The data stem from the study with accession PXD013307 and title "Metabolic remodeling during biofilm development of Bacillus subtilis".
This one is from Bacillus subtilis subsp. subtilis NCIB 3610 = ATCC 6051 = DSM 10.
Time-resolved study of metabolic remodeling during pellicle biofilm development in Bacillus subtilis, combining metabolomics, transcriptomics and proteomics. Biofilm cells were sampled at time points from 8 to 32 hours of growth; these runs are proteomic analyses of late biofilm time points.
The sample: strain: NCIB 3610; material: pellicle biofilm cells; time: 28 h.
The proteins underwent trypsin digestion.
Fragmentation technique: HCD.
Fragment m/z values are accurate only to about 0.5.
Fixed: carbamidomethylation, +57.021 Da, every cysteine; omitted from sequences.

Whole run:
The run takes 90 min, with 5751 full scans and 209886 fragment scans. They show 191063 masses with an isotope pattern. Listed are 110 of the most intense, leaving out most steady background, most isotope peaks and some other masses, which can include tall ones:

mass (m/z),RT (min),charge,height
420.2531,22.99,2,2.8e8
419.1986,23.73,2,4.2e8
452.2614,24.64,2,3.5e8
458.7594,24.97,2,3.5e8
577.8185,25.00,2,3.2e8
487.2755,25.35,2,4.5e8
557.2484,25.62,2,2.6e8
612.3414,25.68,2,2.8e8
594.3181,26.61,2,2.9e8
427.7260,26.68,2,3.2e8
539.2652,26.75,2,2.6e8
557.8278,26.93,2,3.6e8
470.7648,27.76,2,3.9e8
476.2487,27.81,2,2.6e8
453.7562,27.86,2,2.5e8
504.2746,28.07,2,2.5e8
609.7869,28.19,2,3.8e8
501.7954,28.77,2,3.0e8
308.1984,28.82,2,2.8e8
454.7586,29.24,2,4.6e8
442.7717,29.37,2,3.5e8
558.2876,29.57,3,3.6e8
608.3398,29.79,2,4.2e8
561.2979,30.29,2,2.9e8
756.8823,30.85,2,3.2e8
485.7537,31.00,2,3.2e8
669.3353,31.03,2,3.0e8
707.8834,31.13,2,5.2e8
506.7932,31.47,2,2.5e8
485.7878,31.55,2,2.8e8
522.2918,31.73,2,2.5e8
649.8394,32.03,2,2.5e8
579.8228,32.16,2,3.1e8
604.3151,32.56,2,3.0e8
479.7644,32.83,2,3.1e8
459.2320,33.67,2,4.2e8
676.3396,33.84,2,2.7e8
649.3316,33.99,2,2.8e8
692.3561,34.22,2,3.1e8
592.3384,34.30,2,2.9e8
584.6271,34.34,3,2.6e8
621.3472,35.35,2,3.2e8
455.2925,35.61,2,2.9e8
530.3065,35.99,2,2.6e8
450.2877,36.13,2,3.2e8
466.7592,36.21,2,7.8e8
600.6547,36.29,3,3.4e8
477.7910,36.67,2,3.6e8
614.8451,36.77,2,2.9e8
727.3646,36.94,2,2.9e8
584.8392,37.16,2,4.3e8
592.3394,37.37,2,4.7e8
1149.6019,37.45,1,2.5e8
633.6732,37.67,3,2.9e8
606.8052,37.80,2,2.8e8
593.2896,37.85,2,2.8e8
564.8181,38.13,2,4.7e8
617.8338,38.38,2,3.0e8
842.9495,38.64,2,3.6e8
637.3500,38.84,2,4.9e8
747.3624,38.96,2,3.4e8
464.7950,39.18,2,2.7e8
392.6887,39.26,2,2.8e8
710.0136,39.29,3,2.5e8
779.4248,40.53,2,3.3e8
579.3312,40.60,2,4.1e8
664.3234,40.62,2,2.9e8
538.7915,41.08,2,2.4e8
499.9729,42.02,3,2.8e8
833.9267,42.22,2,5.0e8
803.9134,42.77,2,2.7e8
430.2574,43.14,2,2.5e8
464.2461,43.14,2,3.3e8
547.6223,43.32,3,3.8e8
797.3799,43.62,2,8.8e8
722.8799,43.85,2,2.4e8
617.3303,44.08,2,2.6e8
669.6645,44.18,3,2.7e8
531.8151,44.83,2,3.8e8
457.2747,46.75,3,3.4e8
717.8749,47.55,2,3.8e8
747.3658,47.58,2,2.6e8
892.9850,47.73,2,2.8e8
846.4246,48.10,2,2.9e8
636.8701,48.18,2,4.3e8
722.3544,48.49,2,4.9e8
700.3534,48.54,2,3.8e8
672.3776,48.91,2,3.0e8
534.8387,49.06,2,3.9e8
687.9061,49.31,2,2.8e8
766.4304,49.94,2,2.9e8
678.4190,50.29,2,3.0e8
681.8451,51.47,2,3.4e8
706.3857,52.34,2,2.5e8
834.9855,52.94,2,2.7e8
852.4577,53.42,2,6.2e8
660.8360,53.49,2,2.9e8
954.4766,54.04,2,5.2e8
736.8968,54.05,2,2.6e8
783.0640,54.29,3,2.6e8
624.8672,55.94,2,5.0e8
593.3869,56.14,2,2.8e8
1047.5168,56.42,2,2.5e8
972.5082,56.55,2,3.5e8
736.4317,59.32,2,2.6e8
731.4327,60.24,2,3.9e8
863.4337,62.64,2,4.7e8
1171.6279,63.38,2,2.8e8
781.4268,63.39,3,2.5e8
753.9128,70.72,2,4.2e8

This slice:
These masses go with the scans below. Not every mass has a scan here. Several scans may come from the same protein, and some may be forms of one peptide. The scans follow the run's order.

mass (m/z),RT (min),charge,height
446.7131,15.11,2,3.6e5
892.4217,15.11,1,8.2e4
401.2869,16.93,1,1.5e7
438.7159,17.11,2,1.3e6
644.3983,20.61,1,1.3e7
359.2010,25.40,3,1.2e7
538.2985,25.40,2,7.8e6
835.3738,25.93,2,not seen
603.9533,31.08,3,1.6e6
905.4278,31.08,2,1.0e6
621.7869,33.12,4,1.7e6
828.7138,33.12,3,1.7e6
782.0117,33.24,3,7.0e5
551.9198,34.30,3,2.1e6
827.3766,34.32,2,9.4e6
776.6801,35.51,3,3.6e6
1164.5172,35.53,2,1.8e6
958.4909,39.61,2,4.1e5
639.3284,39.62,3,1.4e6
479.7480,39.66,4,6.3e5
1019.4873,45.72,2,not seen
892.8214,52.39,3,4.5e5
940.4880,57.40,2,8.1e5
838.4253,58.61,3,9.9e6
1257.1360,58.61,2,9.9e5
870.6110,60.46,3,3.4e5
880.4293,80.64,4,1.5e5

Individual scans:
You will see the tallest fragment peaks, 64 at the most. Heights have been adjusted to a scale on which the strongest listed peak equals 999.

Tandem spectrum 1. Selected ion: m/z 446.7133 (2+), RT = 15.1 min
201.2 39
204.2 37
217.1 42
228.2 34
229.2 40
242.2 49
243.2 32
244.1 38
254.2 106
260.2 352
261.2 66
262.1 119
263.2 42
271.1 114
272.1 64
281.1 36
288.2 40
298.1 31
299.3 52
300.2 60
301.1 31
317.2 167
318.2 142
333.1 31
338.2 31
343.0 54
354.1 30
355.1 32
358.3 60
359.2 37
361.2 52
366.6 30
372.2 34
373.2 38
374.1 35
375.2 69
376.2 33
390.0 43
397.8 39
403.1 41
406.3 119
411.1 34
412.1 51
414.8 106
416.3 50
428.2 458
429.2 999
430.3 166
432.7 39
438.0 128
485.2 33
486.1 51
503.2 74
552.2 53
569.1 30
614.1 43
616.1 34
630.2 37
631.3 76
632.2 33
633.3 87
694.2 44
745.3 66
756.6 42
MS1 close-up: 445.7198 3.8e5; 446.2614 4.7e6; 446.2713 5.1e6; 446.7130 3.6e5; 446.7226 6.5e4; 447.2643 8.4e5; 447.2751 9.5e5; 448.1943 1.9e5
First choice: M(+15.99)NQQDIK
ID confidence: 99%
Not ruled out: none
From: General stress protein 26 (ydaG, P80238)
Fragment annotation: y2 = 260.2, y3 = 375.2, y4 = 503.2, y5 = 631.3, y6 = 745.3, b2 = 262.1, b3 = 390.0, b5 = 633.3, y4-H2O = 485.2, b2-H2O = 244.1, b3-H2O = 372.2, b5-NH3 = 616.1, precursor-H2O(2+) = 438.0, y5 iso1 = 632.2

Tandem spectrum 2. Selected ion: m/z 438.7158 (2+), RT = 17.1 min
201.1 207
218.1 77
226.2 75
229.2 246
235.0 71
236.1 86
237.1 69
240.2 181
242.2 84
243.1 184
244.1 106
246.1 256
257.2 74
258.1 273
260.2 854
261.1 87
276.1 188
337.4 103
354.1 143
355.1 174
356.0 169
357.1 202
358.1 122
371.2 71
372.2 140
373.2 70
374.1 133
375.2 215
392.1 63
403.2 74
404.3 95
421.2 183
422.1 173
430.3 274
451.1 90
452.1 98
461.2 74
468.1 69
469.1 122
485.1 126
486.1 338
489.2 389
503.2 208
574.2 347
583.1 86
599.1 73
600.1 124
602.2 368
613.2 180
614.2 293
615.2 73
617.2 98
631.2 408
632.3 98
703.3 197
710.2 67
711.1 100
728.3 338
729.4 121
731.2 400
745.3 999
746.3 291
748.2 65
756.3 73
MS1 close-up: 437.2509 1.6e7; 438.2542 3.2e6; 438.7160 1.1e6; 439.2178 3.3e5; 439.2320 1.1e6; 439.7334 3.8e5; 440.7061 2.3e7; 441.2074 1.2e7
Relative to scan 1, the neutral mass is about 16.00 Da lighter. Recurring here: scan 1's y2, y3, y4, y5 and y6. Shifted by that mass: that scan's b2 to 246.1, b3 to 374.1, b5 to 617.2.
First choice: MNQQDIK
ID confidence: 98%
Not ruled out: none
From: General stress protein 26 (ydaG, P80238)
Fragment annotation: y2 = 260.2, y3 = 375.2, y4 = 503.2, y5 = 631.2, y6 = 745.3, b2 = 246.1, b3 = 374.1, b5 = 617.2, y4-NH3 = 486.1, y6-NH3 = 728.3, b3-NH3 = 357.1, b4-NH3 = 485.1, b5-H2O = 599.1, b5-NH3 = 600.1, a2 = 218.1, y2-NH3 or y4-H2O(2+) = 243.1, y5 iso1 = 632.3, y6-NH3 iso1 = 729.4, y6 iso1 = 746.3

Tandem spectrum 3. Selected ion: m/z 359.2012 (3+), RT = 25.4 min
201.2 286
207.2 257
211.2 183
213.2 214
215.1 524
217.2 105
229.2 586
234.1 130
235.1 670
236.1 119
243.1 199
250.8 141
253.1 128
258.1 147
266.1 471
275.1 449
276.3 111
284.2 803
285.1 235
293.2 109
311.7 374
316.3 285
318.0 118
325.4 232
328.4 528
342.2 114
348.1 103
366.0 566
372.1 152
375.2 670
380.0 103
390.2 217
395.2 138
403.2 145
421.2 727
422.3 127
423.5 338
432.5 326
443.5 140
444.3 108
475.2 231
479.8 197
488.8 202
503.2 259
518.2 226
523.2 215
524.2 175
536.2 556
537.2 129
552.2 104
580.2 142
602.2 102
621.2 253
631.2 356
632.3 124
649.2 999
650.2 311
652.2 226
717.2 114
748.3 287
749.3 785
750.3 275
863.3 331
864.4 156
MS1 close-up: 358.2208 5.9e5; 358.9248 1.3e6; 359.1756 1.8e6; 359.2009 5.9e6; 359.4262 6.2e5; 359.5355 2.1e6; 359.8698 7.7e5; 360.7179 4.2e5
First choice: VLDVLDHHK
ID confidence: 99%
Not ruled out: none
From: General stress protein 26 (ydaG, P80238)
Fragment annotation: y2 = 284.2, y3 = 421.2, y4 = 536.2, y5 = 649.2, y5(2+) = 325.4, y6 = 748.3, y7 = 863.3, y7(2+) = 432.5, y8(2+) = 488.8, b2 = 213.2, b6(2+) = 328.4, y2-H2O = 266.1, y3-H2O = 403.2, y3 iso1 = 422.3, y4 iso1 = 537.2, y5 iso1 = 650.2, y7 iso1 = 864.4

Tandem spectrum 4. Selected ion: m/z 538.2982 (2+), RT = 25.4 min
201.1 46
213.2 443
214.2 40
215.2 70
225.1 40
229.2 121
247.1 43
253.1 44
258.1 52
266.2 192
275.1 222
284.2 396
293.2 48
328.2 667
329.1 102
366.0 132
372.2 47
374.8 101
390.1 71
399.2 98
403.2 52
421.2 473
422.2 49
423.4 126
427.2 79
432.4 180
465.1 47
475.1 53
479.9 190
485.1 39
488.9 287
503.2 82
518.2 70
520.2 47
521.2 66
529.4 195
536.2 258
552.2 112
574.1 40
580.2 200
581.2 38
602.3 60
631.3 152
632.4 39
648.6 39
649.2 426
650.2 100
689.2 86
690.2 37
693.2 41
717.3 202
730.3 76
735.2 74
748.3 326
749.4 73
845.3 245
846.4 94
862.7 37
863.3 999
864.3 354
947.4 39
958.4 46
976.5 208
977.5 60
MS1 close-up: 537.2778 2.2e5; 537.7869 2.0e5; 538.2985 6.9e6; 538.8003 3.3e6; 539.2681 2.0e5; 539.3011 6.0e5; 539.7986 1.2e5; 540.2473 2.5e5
Same neutral mass as scan 3, in a different charge state and at about the same time. The peaks in common include that scan's y2, y3, y4, y5, y6, y7, y7(2+) and y8(2+).
First choice: VLDVLDHHK
ID confidence: 99%
Not ruled out: none
From: General stress protein 26 (ydaG, P80238)
Fragment annotation: y2 = 284.2, y3 = 421.2, y4 = 536.2, y5 = 649.2, y6 = 748.3, y6(2+) = 374.8, y7 = 863.3, y7(2+) = 432.4, y8 = 976.5, y8(2+) = 488.9, b2 = 213.2, b3 = 328.2, b4 = 427.2, y2-H2O = 266.2, y3-H2O = 403.2, y4-H2O = 518.2, y5-H2O = 631.3, y6-H2O = 730.3, y7-H2O = 845.3, y7-H2O(2+) = 423.4, y8-H2O = 958.4, y8-H2O(2+) = 479.9, a4 = 399.2, precursor-H2O(2+) = 529.4, y3 iso1 = 422.2, y5-H2O iso1 = 632.4, y5 iso1 = 650.2, y6 iso1 = 749.4, y7 iso1 = 864.3, y8 iso1 = 977.5

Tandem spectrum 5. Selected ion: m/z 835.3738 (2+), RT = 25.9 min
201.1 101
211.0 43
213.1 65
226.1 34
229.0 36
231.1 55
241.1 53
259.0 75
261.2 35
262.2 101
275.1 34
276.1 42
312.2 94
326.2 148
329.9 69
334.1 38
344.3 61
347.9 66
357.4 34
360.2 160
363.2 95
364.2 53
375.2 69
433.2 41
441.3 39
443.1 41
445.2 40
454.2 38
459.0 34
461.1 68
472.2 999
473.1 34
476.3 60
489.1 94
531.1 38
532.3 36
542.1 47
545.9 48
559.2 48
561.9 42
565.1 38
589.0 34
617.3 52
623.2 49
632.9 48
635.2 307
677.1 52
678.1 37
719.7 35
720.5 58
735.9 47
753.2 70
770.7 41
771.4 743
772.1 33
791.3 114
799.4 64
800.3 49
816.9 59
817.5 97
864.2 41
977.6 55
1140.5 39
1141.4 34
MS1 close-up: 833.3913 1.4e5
First choice: EEAEAYLADM(+15.99)QQQK
ID confidence: 90%
Not ruled out: none
From: Sulfite reductase [NADPH] flavoprotein alpha-component (cysJ, O32214)
Fragment annotation: y2 = 275.1, y4 = 531.1, y8(2+) = 489.1, y9 = 1140.5, b2 = 259.0, b3 = 329.9, b4 = 459.0, b2-H2O = 241.1, b3-H2O = 312.2, a2 = 231.1, y9 iso1 = 1141.4

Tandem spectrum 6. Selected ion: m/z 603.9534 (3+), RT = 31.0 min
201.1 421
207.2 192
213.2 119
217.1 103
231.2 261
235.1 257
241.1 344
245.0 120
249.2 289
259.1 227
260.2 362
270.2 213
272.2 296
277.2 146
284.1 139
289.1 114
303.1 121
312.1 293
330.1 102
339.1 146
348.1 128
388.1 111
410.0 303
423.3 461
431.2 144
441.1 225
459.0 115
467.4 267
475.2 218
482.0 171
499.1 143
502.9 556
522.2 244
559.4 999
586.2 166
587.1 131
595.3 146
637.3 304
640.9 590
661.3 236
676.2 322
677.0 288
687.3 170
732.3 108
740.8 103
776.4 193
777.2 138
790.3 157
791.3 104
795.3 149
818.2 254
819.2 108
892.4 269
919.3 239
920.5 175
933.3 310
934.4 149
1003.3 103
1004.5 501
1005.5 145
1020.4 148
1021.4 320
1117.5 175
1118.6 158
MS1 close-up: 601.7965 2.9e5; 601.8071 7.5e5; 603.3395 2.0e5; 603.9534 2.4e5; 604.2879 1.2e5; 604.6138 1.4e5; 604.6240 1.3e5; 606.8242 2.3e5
Compared with scan 5, the neutral mass is about 140.11 Da heavier. The peaks in common include that scan's b2, b3 and b4.
First choice: EEAEAYLADMQQQKR
ID confidence: 99%
Not ruled out: none
From: Sulfite reductase [NADPH] flavoprotein alpha-component (cysJ, O32214)
Fragment annotation: y2 = 303.1, y3 = 431.2, y5 = 687.3, y6(2+) = 410.0, y7 = 933.3, y7(2+) = 467.4, y8 = 1004.5, y8(2+) = 502.9, y9 = 1117.5, y10(2+) = 640.9, y11(2+) = 676.2, y12(2+) = 740.8, y13(2+) = 776.4, b2 = 259.1, b3 = 330.1, b4 = 459.0, b2-H2O = 241.1, b4-H2O = 441.1, b3-H2O or y7(3+) = 312.1, y4 or y9(2+) = 559.4, y6 or b14(2+) = 818.2, y7 iso1 = 934.4, y8 iso1 = 1005.5

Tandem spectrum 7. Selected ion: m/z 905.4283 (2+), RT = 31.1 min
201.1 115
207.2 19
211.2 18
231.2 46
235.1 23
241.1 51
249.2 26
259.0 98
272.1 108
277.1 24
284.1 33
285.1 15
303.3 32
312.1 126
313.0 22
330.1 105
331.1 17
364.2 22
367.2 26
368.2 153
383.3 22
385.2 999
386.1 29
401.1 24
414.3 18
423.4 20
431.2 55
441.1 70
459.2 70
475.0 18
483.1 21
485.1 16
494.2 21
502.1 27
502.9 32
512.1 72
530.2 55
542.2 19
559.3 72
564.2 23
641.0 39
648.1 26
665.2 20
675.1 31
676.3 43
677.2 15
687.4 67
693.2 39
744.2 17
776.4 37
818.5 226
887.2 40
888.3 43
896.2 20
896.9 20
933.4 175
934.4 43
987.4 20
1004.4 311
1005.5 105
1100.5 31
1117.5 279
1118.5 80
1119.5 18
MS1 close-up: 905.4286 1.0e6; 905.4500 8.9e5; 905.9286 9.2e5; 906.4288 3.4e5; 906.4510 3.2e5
Same neutral mass as scan 6, in a different charge state and at about the same time. The peaks in common include scan 6's b4, y2, y5, y7, y8, y9, y10(2+) and y13(2+).
First choice: EEAEAYLADMQQQKR
ID confidence: 99%
Not ruled out: none
From: Sulfite reductase [NADPH] flavoprotein alpha-component (cysJ, O32214)
Fragment annotation: y2 = 303.3, y4 = 559.3, y5 = 687.4, y7 = 933.4, y8 = 1004.4, y9 = 1117.5, y10(2+) = 641.0, y13(2+) = 776.4, b2 = 259.0, b3 = 330.1, b4 = 459.2, b5 = 530.2, b6 = 693.2, y8-NH3 = 987.4, y9-NH3 = 1100.5, b2-H2O = 241.1, b3-H2O = 312.1, b4-H2O = 441.1, b5-H2O = 512.1, b6-H2O = 675.1, a2 = 231.2, a5 = 502.1, y6 or b14(2+) = 818.5, y7 iso1 = 934.4, y8 iso1 = 1005.5, y9 iso1 = 1118.5

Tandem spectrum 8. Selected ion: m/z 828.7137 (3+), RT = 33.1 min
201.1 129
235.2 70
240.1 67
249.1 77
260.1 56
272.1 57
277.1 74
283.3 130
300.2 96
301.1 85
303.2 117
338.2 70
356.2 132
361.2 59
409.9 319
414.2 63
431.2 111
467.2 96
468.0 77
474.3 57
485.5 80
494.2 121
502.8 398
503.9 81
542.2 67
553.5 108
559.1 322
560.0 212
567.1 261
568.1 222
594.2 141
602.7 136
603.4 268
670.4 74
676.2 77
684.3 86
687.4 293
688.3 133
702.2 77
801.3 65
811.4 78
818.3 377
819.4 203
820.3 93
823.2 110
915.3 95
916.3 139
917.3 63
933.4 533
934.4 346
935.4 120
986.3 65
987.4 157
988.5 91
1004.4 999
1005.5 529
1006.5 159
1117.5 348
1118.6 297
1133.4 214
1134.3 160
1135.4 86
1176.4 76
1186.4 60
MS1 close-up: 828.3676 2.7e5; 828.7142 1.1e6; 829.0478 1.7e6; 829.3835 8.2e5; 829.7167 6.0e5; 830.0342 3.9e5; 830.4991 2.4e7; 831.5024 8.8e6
Relative to scan 7, this peptide measures about 674.28 Da heavier. Shared peaks include scan 7's y2, y5, y8 and y9. Shifted by that mass: scan 7's b4 to 1133.4 (b10 here).
First choice: EGNMSREEAEAYLADMQQQKR
ID confidence: 99%
Not ruled out: none
From: Sulfite reductase [NADPH] flavoprotein alpha-component (cysJ, O32214)
Fragment annotation: y2 = 303.2, y3 = 431.2, y5 = 687.4, y6 = 818.3, y6(2+) = 409.9, y8 = 1004.4, y9 = 1117.5, y11(2+) = 676.2, b6(2+) = 338.2, b10 = 1133.4, b10(2+) = 567.1, b11(2+) = 602.7, b12(2+) = 684.3, y3-NH3 = 414.2, y4-NH3 = 542.2, y6-NH3 = 801.3, b9-H2O = 986.3, b11-H2O = 1186.4, b8(2+) or y7(2+) = 467.2, b9(2+) or y8(2+) = 502.8, b11-NH3(2+) or b11-H2O(2+) = 594.2, b8-H2O or y7-H2O = 915.3, y7-NH3 or b8-NH3 = 916.3, y7 or b8 = 933.4, b9-NH3 or y8-NH3 = 987.4, y5 iso1 = 688.3, y6 iso1 = 819.4, y8 iso1 = 1005.5, y9 iso1 = 1118.6, b10 iso1 = 1134.3

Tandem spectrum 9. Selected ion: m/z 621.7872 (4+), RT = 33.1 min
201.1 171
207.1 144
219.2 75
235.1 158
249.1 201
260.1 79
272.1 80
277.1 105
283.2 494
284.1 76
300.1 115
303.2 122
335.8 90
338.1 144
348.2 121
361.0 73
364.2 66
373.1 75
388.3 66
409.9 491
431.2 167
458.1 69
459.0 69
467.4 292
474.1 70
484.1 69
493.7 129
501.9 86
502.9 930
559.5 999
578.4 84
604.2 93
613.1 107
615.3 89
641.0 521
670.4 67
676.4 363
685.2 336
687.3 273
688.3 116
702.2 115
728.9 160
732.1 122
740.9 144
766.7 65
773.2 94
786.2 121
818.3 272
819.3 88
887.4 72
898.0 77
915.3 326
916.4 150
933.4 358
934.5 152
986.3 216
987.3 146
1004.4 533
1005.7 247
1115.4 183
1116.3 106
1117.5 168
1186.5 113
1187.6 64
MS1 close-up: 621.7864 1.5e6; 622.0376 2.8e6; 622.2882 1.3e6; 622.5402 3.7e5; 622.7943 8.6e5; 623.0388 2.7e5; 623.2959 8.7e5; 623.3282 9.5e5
The same neutral mass as scan 8, in a different charge state and at about the same time. The peaks in common include that scan's b6(2+), y2, y3, y5, y6, y6(2+), y9 and y11(2+).
First choice: EGNMSREEAEAYLADMQQQKR
ID confidence: 99%
Not ruled out: none
From: Sulfite reductase [NADPH] flavoprotein alpha-component (cysJ, O32214)
Fragment annotation: y2 = 303.2, y3 = 431.2, y5 = 687.3, y6 = 818.3, y6(2+) = 409.9, y7 = 933.4, y9 = 1117.5, y10(2+) = 641.0, y11(2+) = 676.4, y15(3+) = 604.2, y17(3+) = 685.2, y18(3+) = 728.9, b5(2+) = 260.1, b6(2+) = 338.1, y5-NH3 = 670.4, b3-H2O = 283.2, b8-H2O = 915.3, b10-H2O = 1115.4, b11-H2O = 1186.5, b8(2+) or y7(2+) = 467.4, b9(2+) or y8(2+) = 502.9, y4 or y9(2+) = 559.5, b13(2+) or y12(2+) = 740.9, y8 or b9 = 1004.4, y5 iso1 = 688.3, y6 iso1 = 819.3, b8-H2O iso1 = 916.4, y7 iso1 = 934.5, b10-H2O iso1 = 1116.3, b11-H2O iso1 = 1187.6

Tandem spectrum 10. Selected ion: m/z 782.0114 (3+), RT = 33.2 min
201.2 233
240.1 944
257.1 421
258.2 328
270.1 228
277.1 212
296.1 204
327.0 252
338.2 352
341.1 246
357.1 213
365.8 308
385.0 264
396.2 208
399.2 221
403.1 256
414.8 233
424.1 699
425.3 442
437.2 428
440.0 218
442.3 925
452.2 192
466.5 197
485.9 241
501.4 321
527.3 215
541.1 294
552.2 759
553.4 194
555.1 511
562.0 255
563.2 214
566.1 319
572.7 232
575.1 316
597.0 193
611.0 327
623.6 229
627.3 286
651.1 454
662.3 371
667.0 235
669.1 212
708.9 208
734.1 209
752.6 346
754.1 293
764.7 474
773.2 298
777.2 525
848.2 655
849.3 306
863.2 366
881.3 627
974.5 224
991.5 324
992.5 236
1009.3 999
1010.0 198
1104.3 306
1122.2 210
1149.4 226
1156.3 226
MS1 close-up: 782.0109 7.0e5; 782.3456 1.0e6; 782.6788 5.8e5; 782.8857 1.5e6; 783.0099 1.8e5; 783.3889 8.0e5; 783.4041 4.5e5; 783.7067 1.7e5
First choice: EGNM(+15.99)SREEAEAYLADMQQQK
ID confidence: 90%
Not ruled out: none
From: Sulfite reductase [NADPH] flavoprotein alpha-component (cysJ, O32214)
Fragment annotation: y3 = 403.1, y5 = 662.3, y6 = 777.2, y7 = 848.2, b10 = 1149.4, b10(2+) = 575.1, b11(2+) = 611.0, y7 iso1 = 849.3

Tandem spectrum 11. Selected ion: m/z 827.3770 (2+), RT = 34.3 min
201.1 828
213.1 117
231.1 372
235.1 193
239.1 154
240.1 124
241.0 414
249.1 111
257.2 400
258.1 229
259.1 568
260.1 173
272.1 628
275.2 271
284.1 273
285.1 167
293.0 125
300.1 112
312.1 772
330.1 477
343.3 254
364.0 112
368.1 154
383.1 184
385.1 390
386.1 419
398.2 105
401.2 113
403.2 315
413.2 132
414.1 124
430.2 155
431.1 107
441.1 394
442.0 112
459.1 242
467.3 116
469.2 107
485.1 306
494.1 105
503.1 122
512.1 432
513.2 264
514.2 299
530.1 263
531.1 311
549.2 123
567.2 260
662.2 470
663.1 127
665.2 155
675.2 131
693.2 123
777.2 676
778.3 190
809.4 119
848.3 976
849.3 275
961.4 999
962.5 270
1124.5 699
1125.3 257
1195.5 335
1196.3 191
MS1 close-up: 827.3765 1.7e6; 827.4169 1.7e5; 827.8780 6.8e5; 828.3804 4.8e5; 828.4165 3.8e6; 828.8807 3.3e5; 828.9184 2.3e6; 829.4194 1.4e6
Compared with scan 5, the neutral mass is about 15.99 Da lighter. The peaks in common include that scan's b2, b3, b4, y2 and y4. Shifted by that mass: scan 5's y9 to 1124.5.
First choice: EEAEAYLADMQQQK
ID confidence: 99%
Not ruled out: none
From: Sulfite reductase [NADPH] flavoprotein alpha-component (cysJ, O32214)
Fragment annotation: y2 = 275.2, y3 = 403.2, y4 = 531.1, y5 = 662.2, y6 = 777.2, y7 = 848.3, y8 = 961.4, y9 = 1124.5, y10 = 1195.5, b2 = 259.1, b3 = 330.1, b4 = 459.1, b5 = 530.1, b6 = 693.2, y2-H2O = 257.2, y3-H2O = 385.1, y3-NH3 = 386.1, y4-NH3 = 514.2, b2-H2O = 241.0, b3-H2O = 312.1, b4-H2O = 441.1, b5-H2O = 512.1, b6-H2O = 675.2, a2 = 231.1, a6 = 665.2, b4-H2O iso1 = 442.0, y5 iso1 = 663.1, y6 iso1 = 778.3, y7 iso1 = 849.3, y8 iso1 = 962.5, y9 iso1 = 1125.3

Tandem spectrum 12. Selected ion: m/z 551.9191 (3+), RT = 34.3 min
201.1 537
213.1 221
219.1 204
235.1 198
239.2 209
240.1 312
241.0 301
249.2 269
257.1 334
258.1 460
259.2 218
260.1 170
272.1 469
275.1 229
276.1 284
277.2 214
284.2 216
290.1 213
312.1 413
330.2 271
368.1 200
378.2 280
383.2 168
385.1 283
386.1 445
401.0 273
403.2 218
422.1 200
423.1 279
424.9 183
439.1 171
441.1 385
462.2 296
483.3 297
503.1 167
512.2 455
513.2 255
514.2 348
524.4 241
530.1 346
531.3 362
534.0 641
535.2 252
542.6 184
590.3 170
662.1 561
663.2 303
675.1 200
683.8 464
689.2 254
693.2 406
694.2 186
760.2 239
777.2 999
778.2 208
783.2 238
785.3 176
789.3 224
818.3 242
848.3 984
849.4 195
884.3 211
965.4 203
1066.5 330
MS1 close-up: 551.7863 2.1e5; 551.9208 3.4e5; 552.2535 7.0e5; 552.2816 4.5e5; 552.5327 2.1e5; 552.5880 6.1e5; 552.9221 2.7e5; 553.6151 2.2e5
Same neutral mass as scan 11, in a different charge state and at about the same time. Recurring here: that scan's b5, b6, y2, y3, y4, y5, y6 and y7.
First choice: EEAEAYLADMQQQK
ID confidence: 99%
Not ruled out: none
From: Sulfite reductase [NADPH] flavoprotein alpha-component (cysJ, O32214)
Fragment annotation: y2 = 275.1, y3 = 403.2, y4 = 531.3, y5 = 662.1, y6 = 777.2, y7 = 848.3, y7(2+) = 424.9, b3 = 330.2, b5 = 530.1, b6 = 693.2, b8(2+) = 439.1, y2-H2O = 257.1, y2-NH3 = 258.1, y3-H2O = 385.1, y4-NH3 = 514.2, b5-H2O = 512.2, b6-H2O = 675.1, y5 iso1 = 663.2, b6 iso1 = 694.2, y6 iso1 = 778.2, y7 iso1 = 849.4

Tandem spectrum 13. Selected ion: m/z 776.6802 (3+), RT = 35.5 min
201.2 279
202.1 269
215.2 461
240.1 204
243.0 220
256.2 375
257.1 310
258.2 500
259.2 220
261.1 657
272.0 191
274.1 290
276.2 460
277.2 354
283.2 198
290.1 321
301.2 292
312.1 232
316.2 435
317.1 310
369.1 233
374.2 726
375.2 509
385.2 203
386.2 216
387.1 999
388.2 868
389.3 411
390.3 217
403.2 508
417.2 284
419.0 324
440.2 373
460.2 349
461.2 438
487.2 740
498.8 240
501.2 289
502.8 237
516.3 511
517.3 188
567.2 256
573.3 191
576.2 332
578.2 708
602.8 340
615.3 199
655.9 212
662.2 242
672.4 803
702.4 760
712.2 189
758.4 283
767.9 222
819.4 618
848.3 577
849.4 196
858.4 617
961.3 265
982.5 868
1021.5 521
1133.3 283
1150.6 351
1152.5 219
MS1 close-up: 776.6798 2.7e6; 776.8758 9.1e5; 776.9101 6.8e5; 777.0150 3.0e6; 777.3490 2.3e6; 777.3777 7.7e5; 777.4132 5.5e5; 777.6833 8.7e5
Relative to scan 10, this peptide measures about 15.99 Da lighter. Shared peaks include that scan's y3, y5 and y7. Moved by the same mass, divided by the ion's charge: scan 10's b10 to 1133.3, b10(2+) to 567.2, b11(2+) to 602.8.
First choice: EGNMSREEAEAYLADMQQQK
ID confidence: 90%
Not ruled out: none
From: Sulfite reductase [NADPH] flavoprotein alpha-component (cysJ, O32214)
Fragment annotation: y3 = 403.2, y5 = 662.2, y7 = 848.3, y8 = 961.3, b3 = 301.2, b9(2+) = 502.8, b10 = 1133.3, b10(2+) = 567.2, b11(2+) = 602.8, y3-H2O = 385.2, y3-NH3 = 386.2, b3-H2O = 283.2, b5-H2O = 501.2, y7 iso1 = 849.4

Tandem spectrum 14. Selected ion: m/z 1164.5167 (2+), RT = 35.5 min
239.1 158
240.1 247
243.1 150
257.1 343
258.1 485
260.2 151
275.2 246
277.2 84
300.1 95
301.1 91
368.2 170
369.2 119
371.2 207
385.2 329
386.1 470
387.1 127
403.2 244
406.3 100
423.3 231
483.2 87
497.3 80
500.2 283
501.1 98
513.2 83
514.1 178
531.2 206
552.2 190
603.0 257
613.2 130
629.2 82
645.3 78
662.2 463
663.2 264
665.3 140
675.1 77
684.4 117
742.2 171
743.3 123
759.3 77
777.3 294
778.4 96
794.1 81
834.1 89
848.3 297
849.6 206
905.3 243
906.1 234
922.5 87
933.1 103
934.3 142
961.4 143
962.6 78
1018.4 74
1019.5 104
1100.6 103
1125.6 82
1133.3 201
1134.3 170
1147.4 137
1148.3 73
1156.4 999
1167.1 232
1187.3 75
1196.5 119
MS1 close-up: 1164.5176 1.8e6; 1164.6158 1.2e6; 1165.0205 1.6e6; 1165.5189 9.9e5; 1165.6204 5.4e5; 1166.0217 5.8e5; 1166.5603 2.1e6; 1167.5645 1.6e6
Same neutral mass as scan 13, in a different charge state and at about the same time. Shared peaks include that scan's b10, y3, y5, y7 and y8.
First choice: EGNMSREEAEAYLADMQQQK
ID confidence: 99%
Not ruled out: none
From: Sulfite reductase [NADPH] flavoprotein alpha-component (cysJ, O32214)
Fragment annotation: y2 = 275.2, y3 = 403.2, y4 = 531.2, y5 = 662.2, y6 = 777.3, y7 = 848.3, y8 = 961.4, b6 = 675.1, b8 = 933.1, b10 = 1133.3, y2-H2O = 257.1, y2-NH3 = 258.1, y3-H2O = 385.2, y3-NH3 = 386.1, y4-H2O = 513.2, y4-NH3 = 514.1, y5-NH3 = 645.3, y6-H2O = 759.3, b11-NH3 = 1187.3, b18-H2O(2+) = 1018.4, a8 or y15(2+) = 905.3, precursor-NH3(2+) = 1156.4, y3-NH3 iso1 = 387.1, y5 iso1 = 663.2, y6 iso1 = 778.4, y8 iso1 = 962.6, b10 iso1 = 1134.3

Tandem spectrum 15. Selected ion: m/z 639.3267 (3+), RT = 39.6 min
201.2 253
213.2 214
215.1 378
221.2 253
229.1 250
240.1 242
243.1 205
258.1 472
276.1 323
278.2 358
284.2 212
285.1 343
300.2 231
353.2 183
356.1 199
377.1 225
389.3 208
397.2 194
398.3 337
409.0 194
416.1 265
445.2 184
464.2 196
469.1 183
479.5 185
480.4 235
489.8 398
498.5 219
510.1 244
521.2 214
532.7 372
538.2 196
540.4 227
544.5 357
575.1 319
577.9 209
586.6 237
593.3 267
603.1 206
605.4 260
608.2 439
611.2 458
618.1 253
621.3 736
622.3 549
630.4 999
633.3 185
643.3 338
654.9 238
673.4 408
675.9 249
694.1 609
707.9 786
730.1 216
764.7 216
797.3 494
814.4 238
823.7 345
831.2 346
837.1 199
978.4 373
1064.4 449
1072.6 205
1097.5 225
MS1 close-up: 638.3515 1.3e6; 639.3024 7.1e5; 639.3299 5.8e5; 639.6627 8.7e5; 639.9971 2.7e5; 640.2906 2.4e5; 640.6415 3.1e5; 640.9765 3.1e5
First choice: HM(+15.99)AHDVHNTLLEIIEK
ID confidence: 99%
Not ruled out: none
From: Sulfite reductase [NADPH] flavoprotein alpha-component (cysJ, O32214)
Fragment annotation: y2 = 276.1, y3 = 389.3, y9 = 1072.6, y10(2+) = 605.4, y11(2+) = 654.9, b2 = 285.1, b3 = 356.1, b5 = 608.2, b10(2+) = 586.6, b11(2+) = 643.3, b12(2+) = 707.9, b13(2+) = 764.7, b13(3+) = 510.1, b10-H2O(2+) = 577.9, b8(2+) or y8(2+) = 479.5, y13(3+) or b9-H2O(2+) = 521.2, precursor-H2O(3+) = 633.3

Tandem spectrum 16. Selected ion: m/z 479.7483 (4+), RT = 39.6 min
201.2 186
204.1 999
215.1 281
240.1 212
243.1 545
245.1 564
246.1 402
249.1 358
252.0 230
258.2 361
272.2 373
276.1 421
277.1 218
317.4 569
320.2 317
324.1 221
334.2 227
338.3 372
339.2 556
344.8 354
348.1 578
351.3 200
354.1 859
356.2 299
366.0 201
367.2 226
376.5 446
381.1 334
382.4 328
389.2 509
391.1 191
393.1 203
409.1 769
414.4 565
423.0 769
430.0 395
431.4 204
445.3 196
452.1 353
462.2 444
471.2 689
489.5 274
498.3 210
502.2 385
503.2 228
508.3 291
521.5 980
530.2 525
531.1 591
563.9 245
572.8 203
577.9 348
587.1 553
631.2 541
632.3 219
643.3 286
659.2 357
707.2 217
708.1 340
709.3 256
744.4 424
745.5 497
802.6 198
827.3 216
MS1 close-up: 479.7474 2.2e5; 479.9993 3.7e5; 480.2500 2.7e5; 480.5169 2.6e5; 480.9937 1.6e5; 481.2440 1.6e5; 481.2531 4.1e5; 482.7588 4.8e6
Same neutral mass as scan 15, at another charge and at about the same time. Shared peaks include that scan's b3, b11(2+), b12(2+), y2 and y3.
First choice: HM(+15.99)AHDVHNTLLEIIEK
ID confidence: 99%
Not ruled out: none
From: Sulfite reductase [NADPH] flavoprotein alpha-component (cysJ, O32214)
Fragment annotation: y2 = 276.1, y3 = 389.2, y4 = 502.2, y5 = 631.2, y6 = 744.4, b3 = 356.2, b6 = 707.2, b9(2+) = 530.2, b11(2+) = 643.3, b12(2+) = 708.1, b6(2+) or b9(3+) = 354.1, y5 iso1 = 632.3

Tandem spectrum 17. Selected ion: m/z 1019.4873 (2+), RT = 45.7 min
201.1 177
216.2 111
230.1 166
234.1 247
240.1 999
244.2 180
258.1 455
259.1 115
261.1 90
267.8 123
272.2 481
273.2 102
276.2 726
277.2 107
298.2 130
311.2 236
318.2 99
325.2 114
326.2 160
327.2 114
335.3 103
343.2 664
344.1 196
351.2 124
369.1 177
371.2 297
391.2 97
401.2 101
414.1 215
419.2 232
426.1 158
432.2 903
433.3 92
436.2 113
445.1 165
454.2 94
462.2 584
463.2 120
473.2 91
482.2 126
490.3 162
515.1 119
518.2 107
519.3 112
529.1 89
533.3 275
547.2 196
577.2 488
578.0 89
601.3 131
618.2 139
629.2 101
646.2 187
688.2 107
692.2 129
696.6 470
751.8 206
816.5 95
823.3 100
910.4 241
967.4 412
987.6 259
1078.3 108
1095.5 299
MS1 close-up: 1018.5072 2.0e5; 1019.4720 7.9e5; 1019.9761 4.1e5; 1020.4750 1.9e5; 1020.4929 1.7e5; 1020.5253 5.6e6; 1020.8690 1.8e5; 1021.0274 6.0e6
First choice: YM(+15.99)TFFHDGLTIYTPTSK
ID confidence: 90%
Not ruled out: none
From: General stress protein 26 (ydaG, P80238)
Fragment annotation: y2 = 234.1, y3 = 335.3, y4 = 432.2, y5 = 533.3, y6 = 696.6, y8 = 910.4, b2 = 311.2, y2-H2O = 216.2, y3-NH3 = 318.2, b5-H2O = 688.2, y4 iso1 = 433.3

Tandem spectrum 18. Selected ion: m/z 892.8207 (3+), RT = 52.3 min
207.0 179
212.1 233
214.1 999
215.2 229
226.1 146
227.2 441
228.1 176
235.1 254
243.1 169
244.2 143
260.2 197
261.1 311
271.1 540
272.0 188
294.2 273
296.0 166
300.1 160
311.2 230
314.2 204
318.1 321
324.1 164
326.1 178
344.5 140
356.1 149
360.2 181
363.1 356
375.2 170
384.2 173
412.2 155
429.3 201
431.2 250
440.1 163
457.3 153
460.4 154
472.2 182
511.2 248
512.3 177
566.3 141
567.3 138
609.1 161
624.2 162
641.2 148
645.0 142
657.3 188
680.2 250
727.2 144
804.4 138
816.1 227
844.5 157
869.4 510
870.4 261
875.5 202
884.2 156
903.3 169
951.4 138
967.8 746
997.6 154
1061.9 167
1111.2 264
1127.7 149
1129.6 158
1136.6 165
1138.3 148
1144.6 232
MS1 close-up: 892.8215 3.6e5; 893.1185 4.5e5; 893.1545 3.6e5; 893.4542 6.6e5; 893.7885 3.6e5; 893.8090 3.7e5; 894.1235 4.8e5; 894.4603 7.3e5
First choice: unknown

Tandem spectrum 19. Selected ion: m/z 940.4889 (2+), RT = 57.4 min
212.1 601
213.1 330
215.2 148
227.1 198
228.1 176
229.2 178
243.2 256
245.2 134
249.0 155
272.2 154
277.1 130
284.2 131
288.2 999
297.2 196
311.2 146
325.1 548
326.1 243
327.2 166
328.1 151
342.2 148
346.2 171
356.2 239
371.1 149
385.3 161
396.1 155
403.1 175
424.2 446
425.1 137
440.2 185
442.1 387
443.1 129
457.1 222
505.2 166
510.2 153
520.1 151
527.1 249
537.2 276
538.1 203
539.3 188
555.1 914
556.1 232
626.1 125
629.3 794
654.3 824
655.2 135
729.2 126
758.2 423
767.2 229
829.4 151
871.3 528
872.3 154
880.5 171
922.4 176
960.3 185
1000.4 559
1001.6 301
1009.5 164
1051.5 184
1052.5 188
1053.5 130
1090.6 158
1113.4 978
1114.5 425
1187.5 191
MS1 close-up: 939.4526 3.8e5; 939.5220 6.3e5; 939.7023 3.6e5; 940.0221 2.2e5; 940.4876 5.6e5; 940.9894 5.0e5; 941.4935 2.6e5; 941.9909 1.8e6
First choice: DDPNLVILEIEPEDIR
ID confidence: 99%
Not ruled out: none
From: General stress protein 26 (ydaG, P80238)
Fragment annotation: y2 = 288.2, y3 = 403.1, y5 = 629.3, y6 = 758.2, y7 = 871.3, y8 = 1000.4, y9 = 1113.4, b3 = 328.1, b4 = 442.1, b5 = 555.1, b6 = 654.3, b7 = 767.2, b8 = 880.5, b9 = 1009.5, b5-H2O = 537.2, a5 = 527.1, b4 iso1 = 443.1, b5 iso1 = 556.1, b6 iso1 = 655.2, y7 iso1 = 872.3, y8 iso1 = 1001.6, y9 iso1 = 1114.5

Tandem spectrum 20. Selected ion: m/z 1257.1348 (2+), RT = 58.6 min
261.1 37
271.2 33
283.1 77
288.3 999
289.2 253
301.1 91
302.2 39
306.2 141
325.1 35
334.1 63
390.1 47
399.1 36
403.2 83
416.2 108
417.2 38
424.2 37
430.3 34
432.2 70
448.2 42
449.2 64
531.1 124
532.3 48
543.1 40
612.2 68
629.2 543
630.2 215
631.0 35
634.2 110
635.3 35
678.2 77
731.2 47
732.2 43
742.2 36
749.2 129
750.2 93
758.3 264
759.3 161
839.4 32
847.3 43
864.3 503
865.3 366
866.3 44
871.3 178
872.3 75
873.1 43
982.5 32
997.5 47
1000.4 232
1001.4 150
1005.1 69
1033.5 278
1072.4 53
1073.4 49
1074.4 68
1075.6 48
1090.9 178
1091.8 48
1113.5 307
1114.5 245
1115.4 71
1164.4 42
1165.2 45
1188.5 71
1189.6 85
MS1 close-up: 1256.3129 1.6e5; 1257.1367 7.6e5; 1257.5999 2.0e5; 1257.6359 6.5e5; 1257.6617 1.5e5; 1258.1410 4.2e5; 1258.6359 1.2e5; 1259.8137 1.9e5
Relative to scan 19, this peptide measures about 633.29 Da heavier. The peaks in common include scan 19's y2, y3, y5, y6, y7, y8 and y9. Moved by the same mass: that scan's b5 to 1188.5 (b10 here).
First choice: WFDGKDDPNLVILEIEPEDIR
ID confidence: 99%
Not ruled out: none
From: General stress protein 26 (ydaG, P80238)
Fragment annotation: y2 = 288.3, y3 = 403.2, y5 = 629.2, y6 = 758.3, y7 = 871.3, y8 = 1000.4, y9 = 1113.5, y18(2+) = 1033.5, b2 = 334.1, b3 = 449.2, b5 = 634.2, b6 = 749.2, b7 = 864.3, b10 = 1188.5, y5-NH3 = 612.2, b6-H2O = 731.2, b7-NH3 = 847.3, a2 = 306.2, y5 iso1 = 630.2, b5 iso1 = 635.3, y6 iso1 = 759.3, y7 iso1 = 872.3, y8 iso1 = 1001.4, y9 iso1 = 1114.5

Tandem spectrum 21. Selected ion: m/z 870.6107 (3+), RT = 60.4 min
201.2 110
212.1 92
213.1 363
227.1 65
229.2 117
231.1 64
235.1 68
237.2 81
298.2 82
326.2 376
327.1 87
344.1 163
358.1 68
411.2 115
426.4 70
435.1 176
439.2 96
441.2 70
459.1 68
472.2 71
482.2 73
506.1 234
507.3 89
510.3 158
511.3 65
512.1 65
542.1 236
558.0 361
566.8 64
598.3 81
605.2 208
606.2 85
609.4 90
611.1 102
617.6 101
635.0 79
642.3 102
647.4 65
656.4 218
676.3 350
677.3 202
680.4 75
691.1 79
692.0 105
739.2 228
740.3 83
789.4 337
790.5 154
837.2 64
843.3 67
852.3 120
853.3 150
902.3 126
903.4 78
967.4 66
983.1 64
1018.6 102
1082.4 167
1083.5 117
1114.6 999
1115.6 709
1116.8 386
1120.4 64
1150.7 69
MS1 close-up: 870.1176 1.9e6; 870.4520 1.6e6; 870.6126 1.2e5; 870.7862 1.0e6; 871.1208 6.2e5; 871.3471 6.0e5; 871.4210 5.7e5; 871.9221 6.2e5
First choice: unknown

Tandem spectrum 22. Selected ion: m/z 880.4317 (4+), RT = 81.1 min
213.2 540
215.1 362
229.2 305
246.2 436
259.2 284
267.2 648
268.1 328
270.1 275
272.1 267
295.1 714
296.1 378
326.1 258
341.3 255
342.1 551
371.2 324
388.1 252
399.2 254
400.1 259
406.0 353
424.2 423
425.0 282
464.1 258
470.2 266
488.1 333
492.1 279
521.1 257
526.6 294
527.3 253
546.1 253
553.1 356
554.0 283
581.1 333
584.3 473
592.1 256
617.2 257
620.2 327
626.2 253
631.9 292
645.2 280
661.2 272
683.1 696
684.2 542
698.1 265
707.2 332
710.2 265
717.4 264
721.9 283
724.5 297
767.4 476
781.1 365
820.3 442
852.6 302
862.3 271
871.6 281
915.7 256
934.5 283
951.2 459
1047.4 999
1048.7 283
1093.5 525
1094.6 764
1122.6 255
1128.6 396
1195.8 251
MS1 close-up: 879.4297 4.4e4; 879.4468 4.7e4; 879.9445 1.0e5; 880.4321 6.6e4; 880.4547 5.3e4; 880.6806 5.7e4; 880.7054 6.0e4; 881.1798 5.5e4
First choice: no peptide assigned

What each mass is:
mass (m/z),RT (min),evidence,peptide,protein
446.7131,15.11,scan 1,M(+15.99)NQQDIK,ydaG
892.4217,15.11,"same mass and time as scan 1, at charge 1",M(+15.99)NQQDIK,ydaG
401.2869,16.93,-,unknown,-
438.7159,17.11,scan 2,MNQQDIK,ydaG
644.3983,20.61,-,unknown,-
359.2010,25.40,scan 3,VLDVLDHHK,ydaG
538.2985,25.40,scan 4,VLDVLDHHK,ydaG
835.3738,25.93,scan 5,EEAEAYLADM(+15.99)QQQK,cysJ
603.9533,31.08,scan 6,EEAEAYLADMQQQKR,cysJ
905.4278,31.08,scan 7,EEAEAYLADMQQQKR,cysJ
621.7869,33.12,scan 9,EGNMSREEAEAYLADMQQQKR,cysJ
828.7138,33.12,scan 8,EGNMSREEAEAYLADMQQQKR,cysJ
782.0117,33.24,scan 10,EGNM(+15.99)SREEAEAYLADMQQQK,cysJ
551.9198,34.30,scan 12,EEAEAYLADMQQQK,cysJ
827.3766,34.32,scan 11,EEAEAYLADMQQQK,cysJ
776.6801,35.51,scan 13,EGNMSREEAEAYLADMQQQK,cysJ
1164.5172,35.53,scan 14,EGNMSREEAEAYLADMQQQK,cysJ
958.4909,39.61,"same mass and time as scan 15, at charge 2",HM(+15.99)AHDVHNTLLEIIEK,cysJ
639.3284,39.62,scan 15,HM(+15.99)AHDVHNTLLEIIEK,cysJ
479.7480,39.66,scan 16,HM(+15.99)AHDVHNTLLEIIEK,cysJ
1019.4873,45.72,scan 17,YM(+15.99)TFFHDGLTIYTPTSK,ydaG
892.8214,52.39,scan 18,unknown,-
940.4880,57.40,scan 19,DDPNLVILEIEPEDIR,ydaG
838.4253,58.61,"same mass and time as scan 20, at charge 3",WFDGKDDPNLVILEIEPEDIR,ydaG
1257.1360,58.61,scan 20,WFDGKDDPNLVILEIEPEDIR,ydaG
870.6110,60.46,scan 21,unknown,-
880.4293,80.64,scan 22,unknown,-

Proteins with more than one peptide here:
- Scans 1, 2, 3, 4, 17, 19 and 20: 5 peptides of General stress protein 26 (ydaG, P80238). These scans cover residues 1-7, 10-18, 34-50 and 106-126 of its 140 residues.
- Scans 5, 6, 7, 8, 9, 10, 11, 12, 13, 14, 15 and 16: 5 peptides of Sulfite reductase [NADPH] flavoprotein alpha-component (cysJ, O32214). These scans cover residues 563-599 of its 605 residues.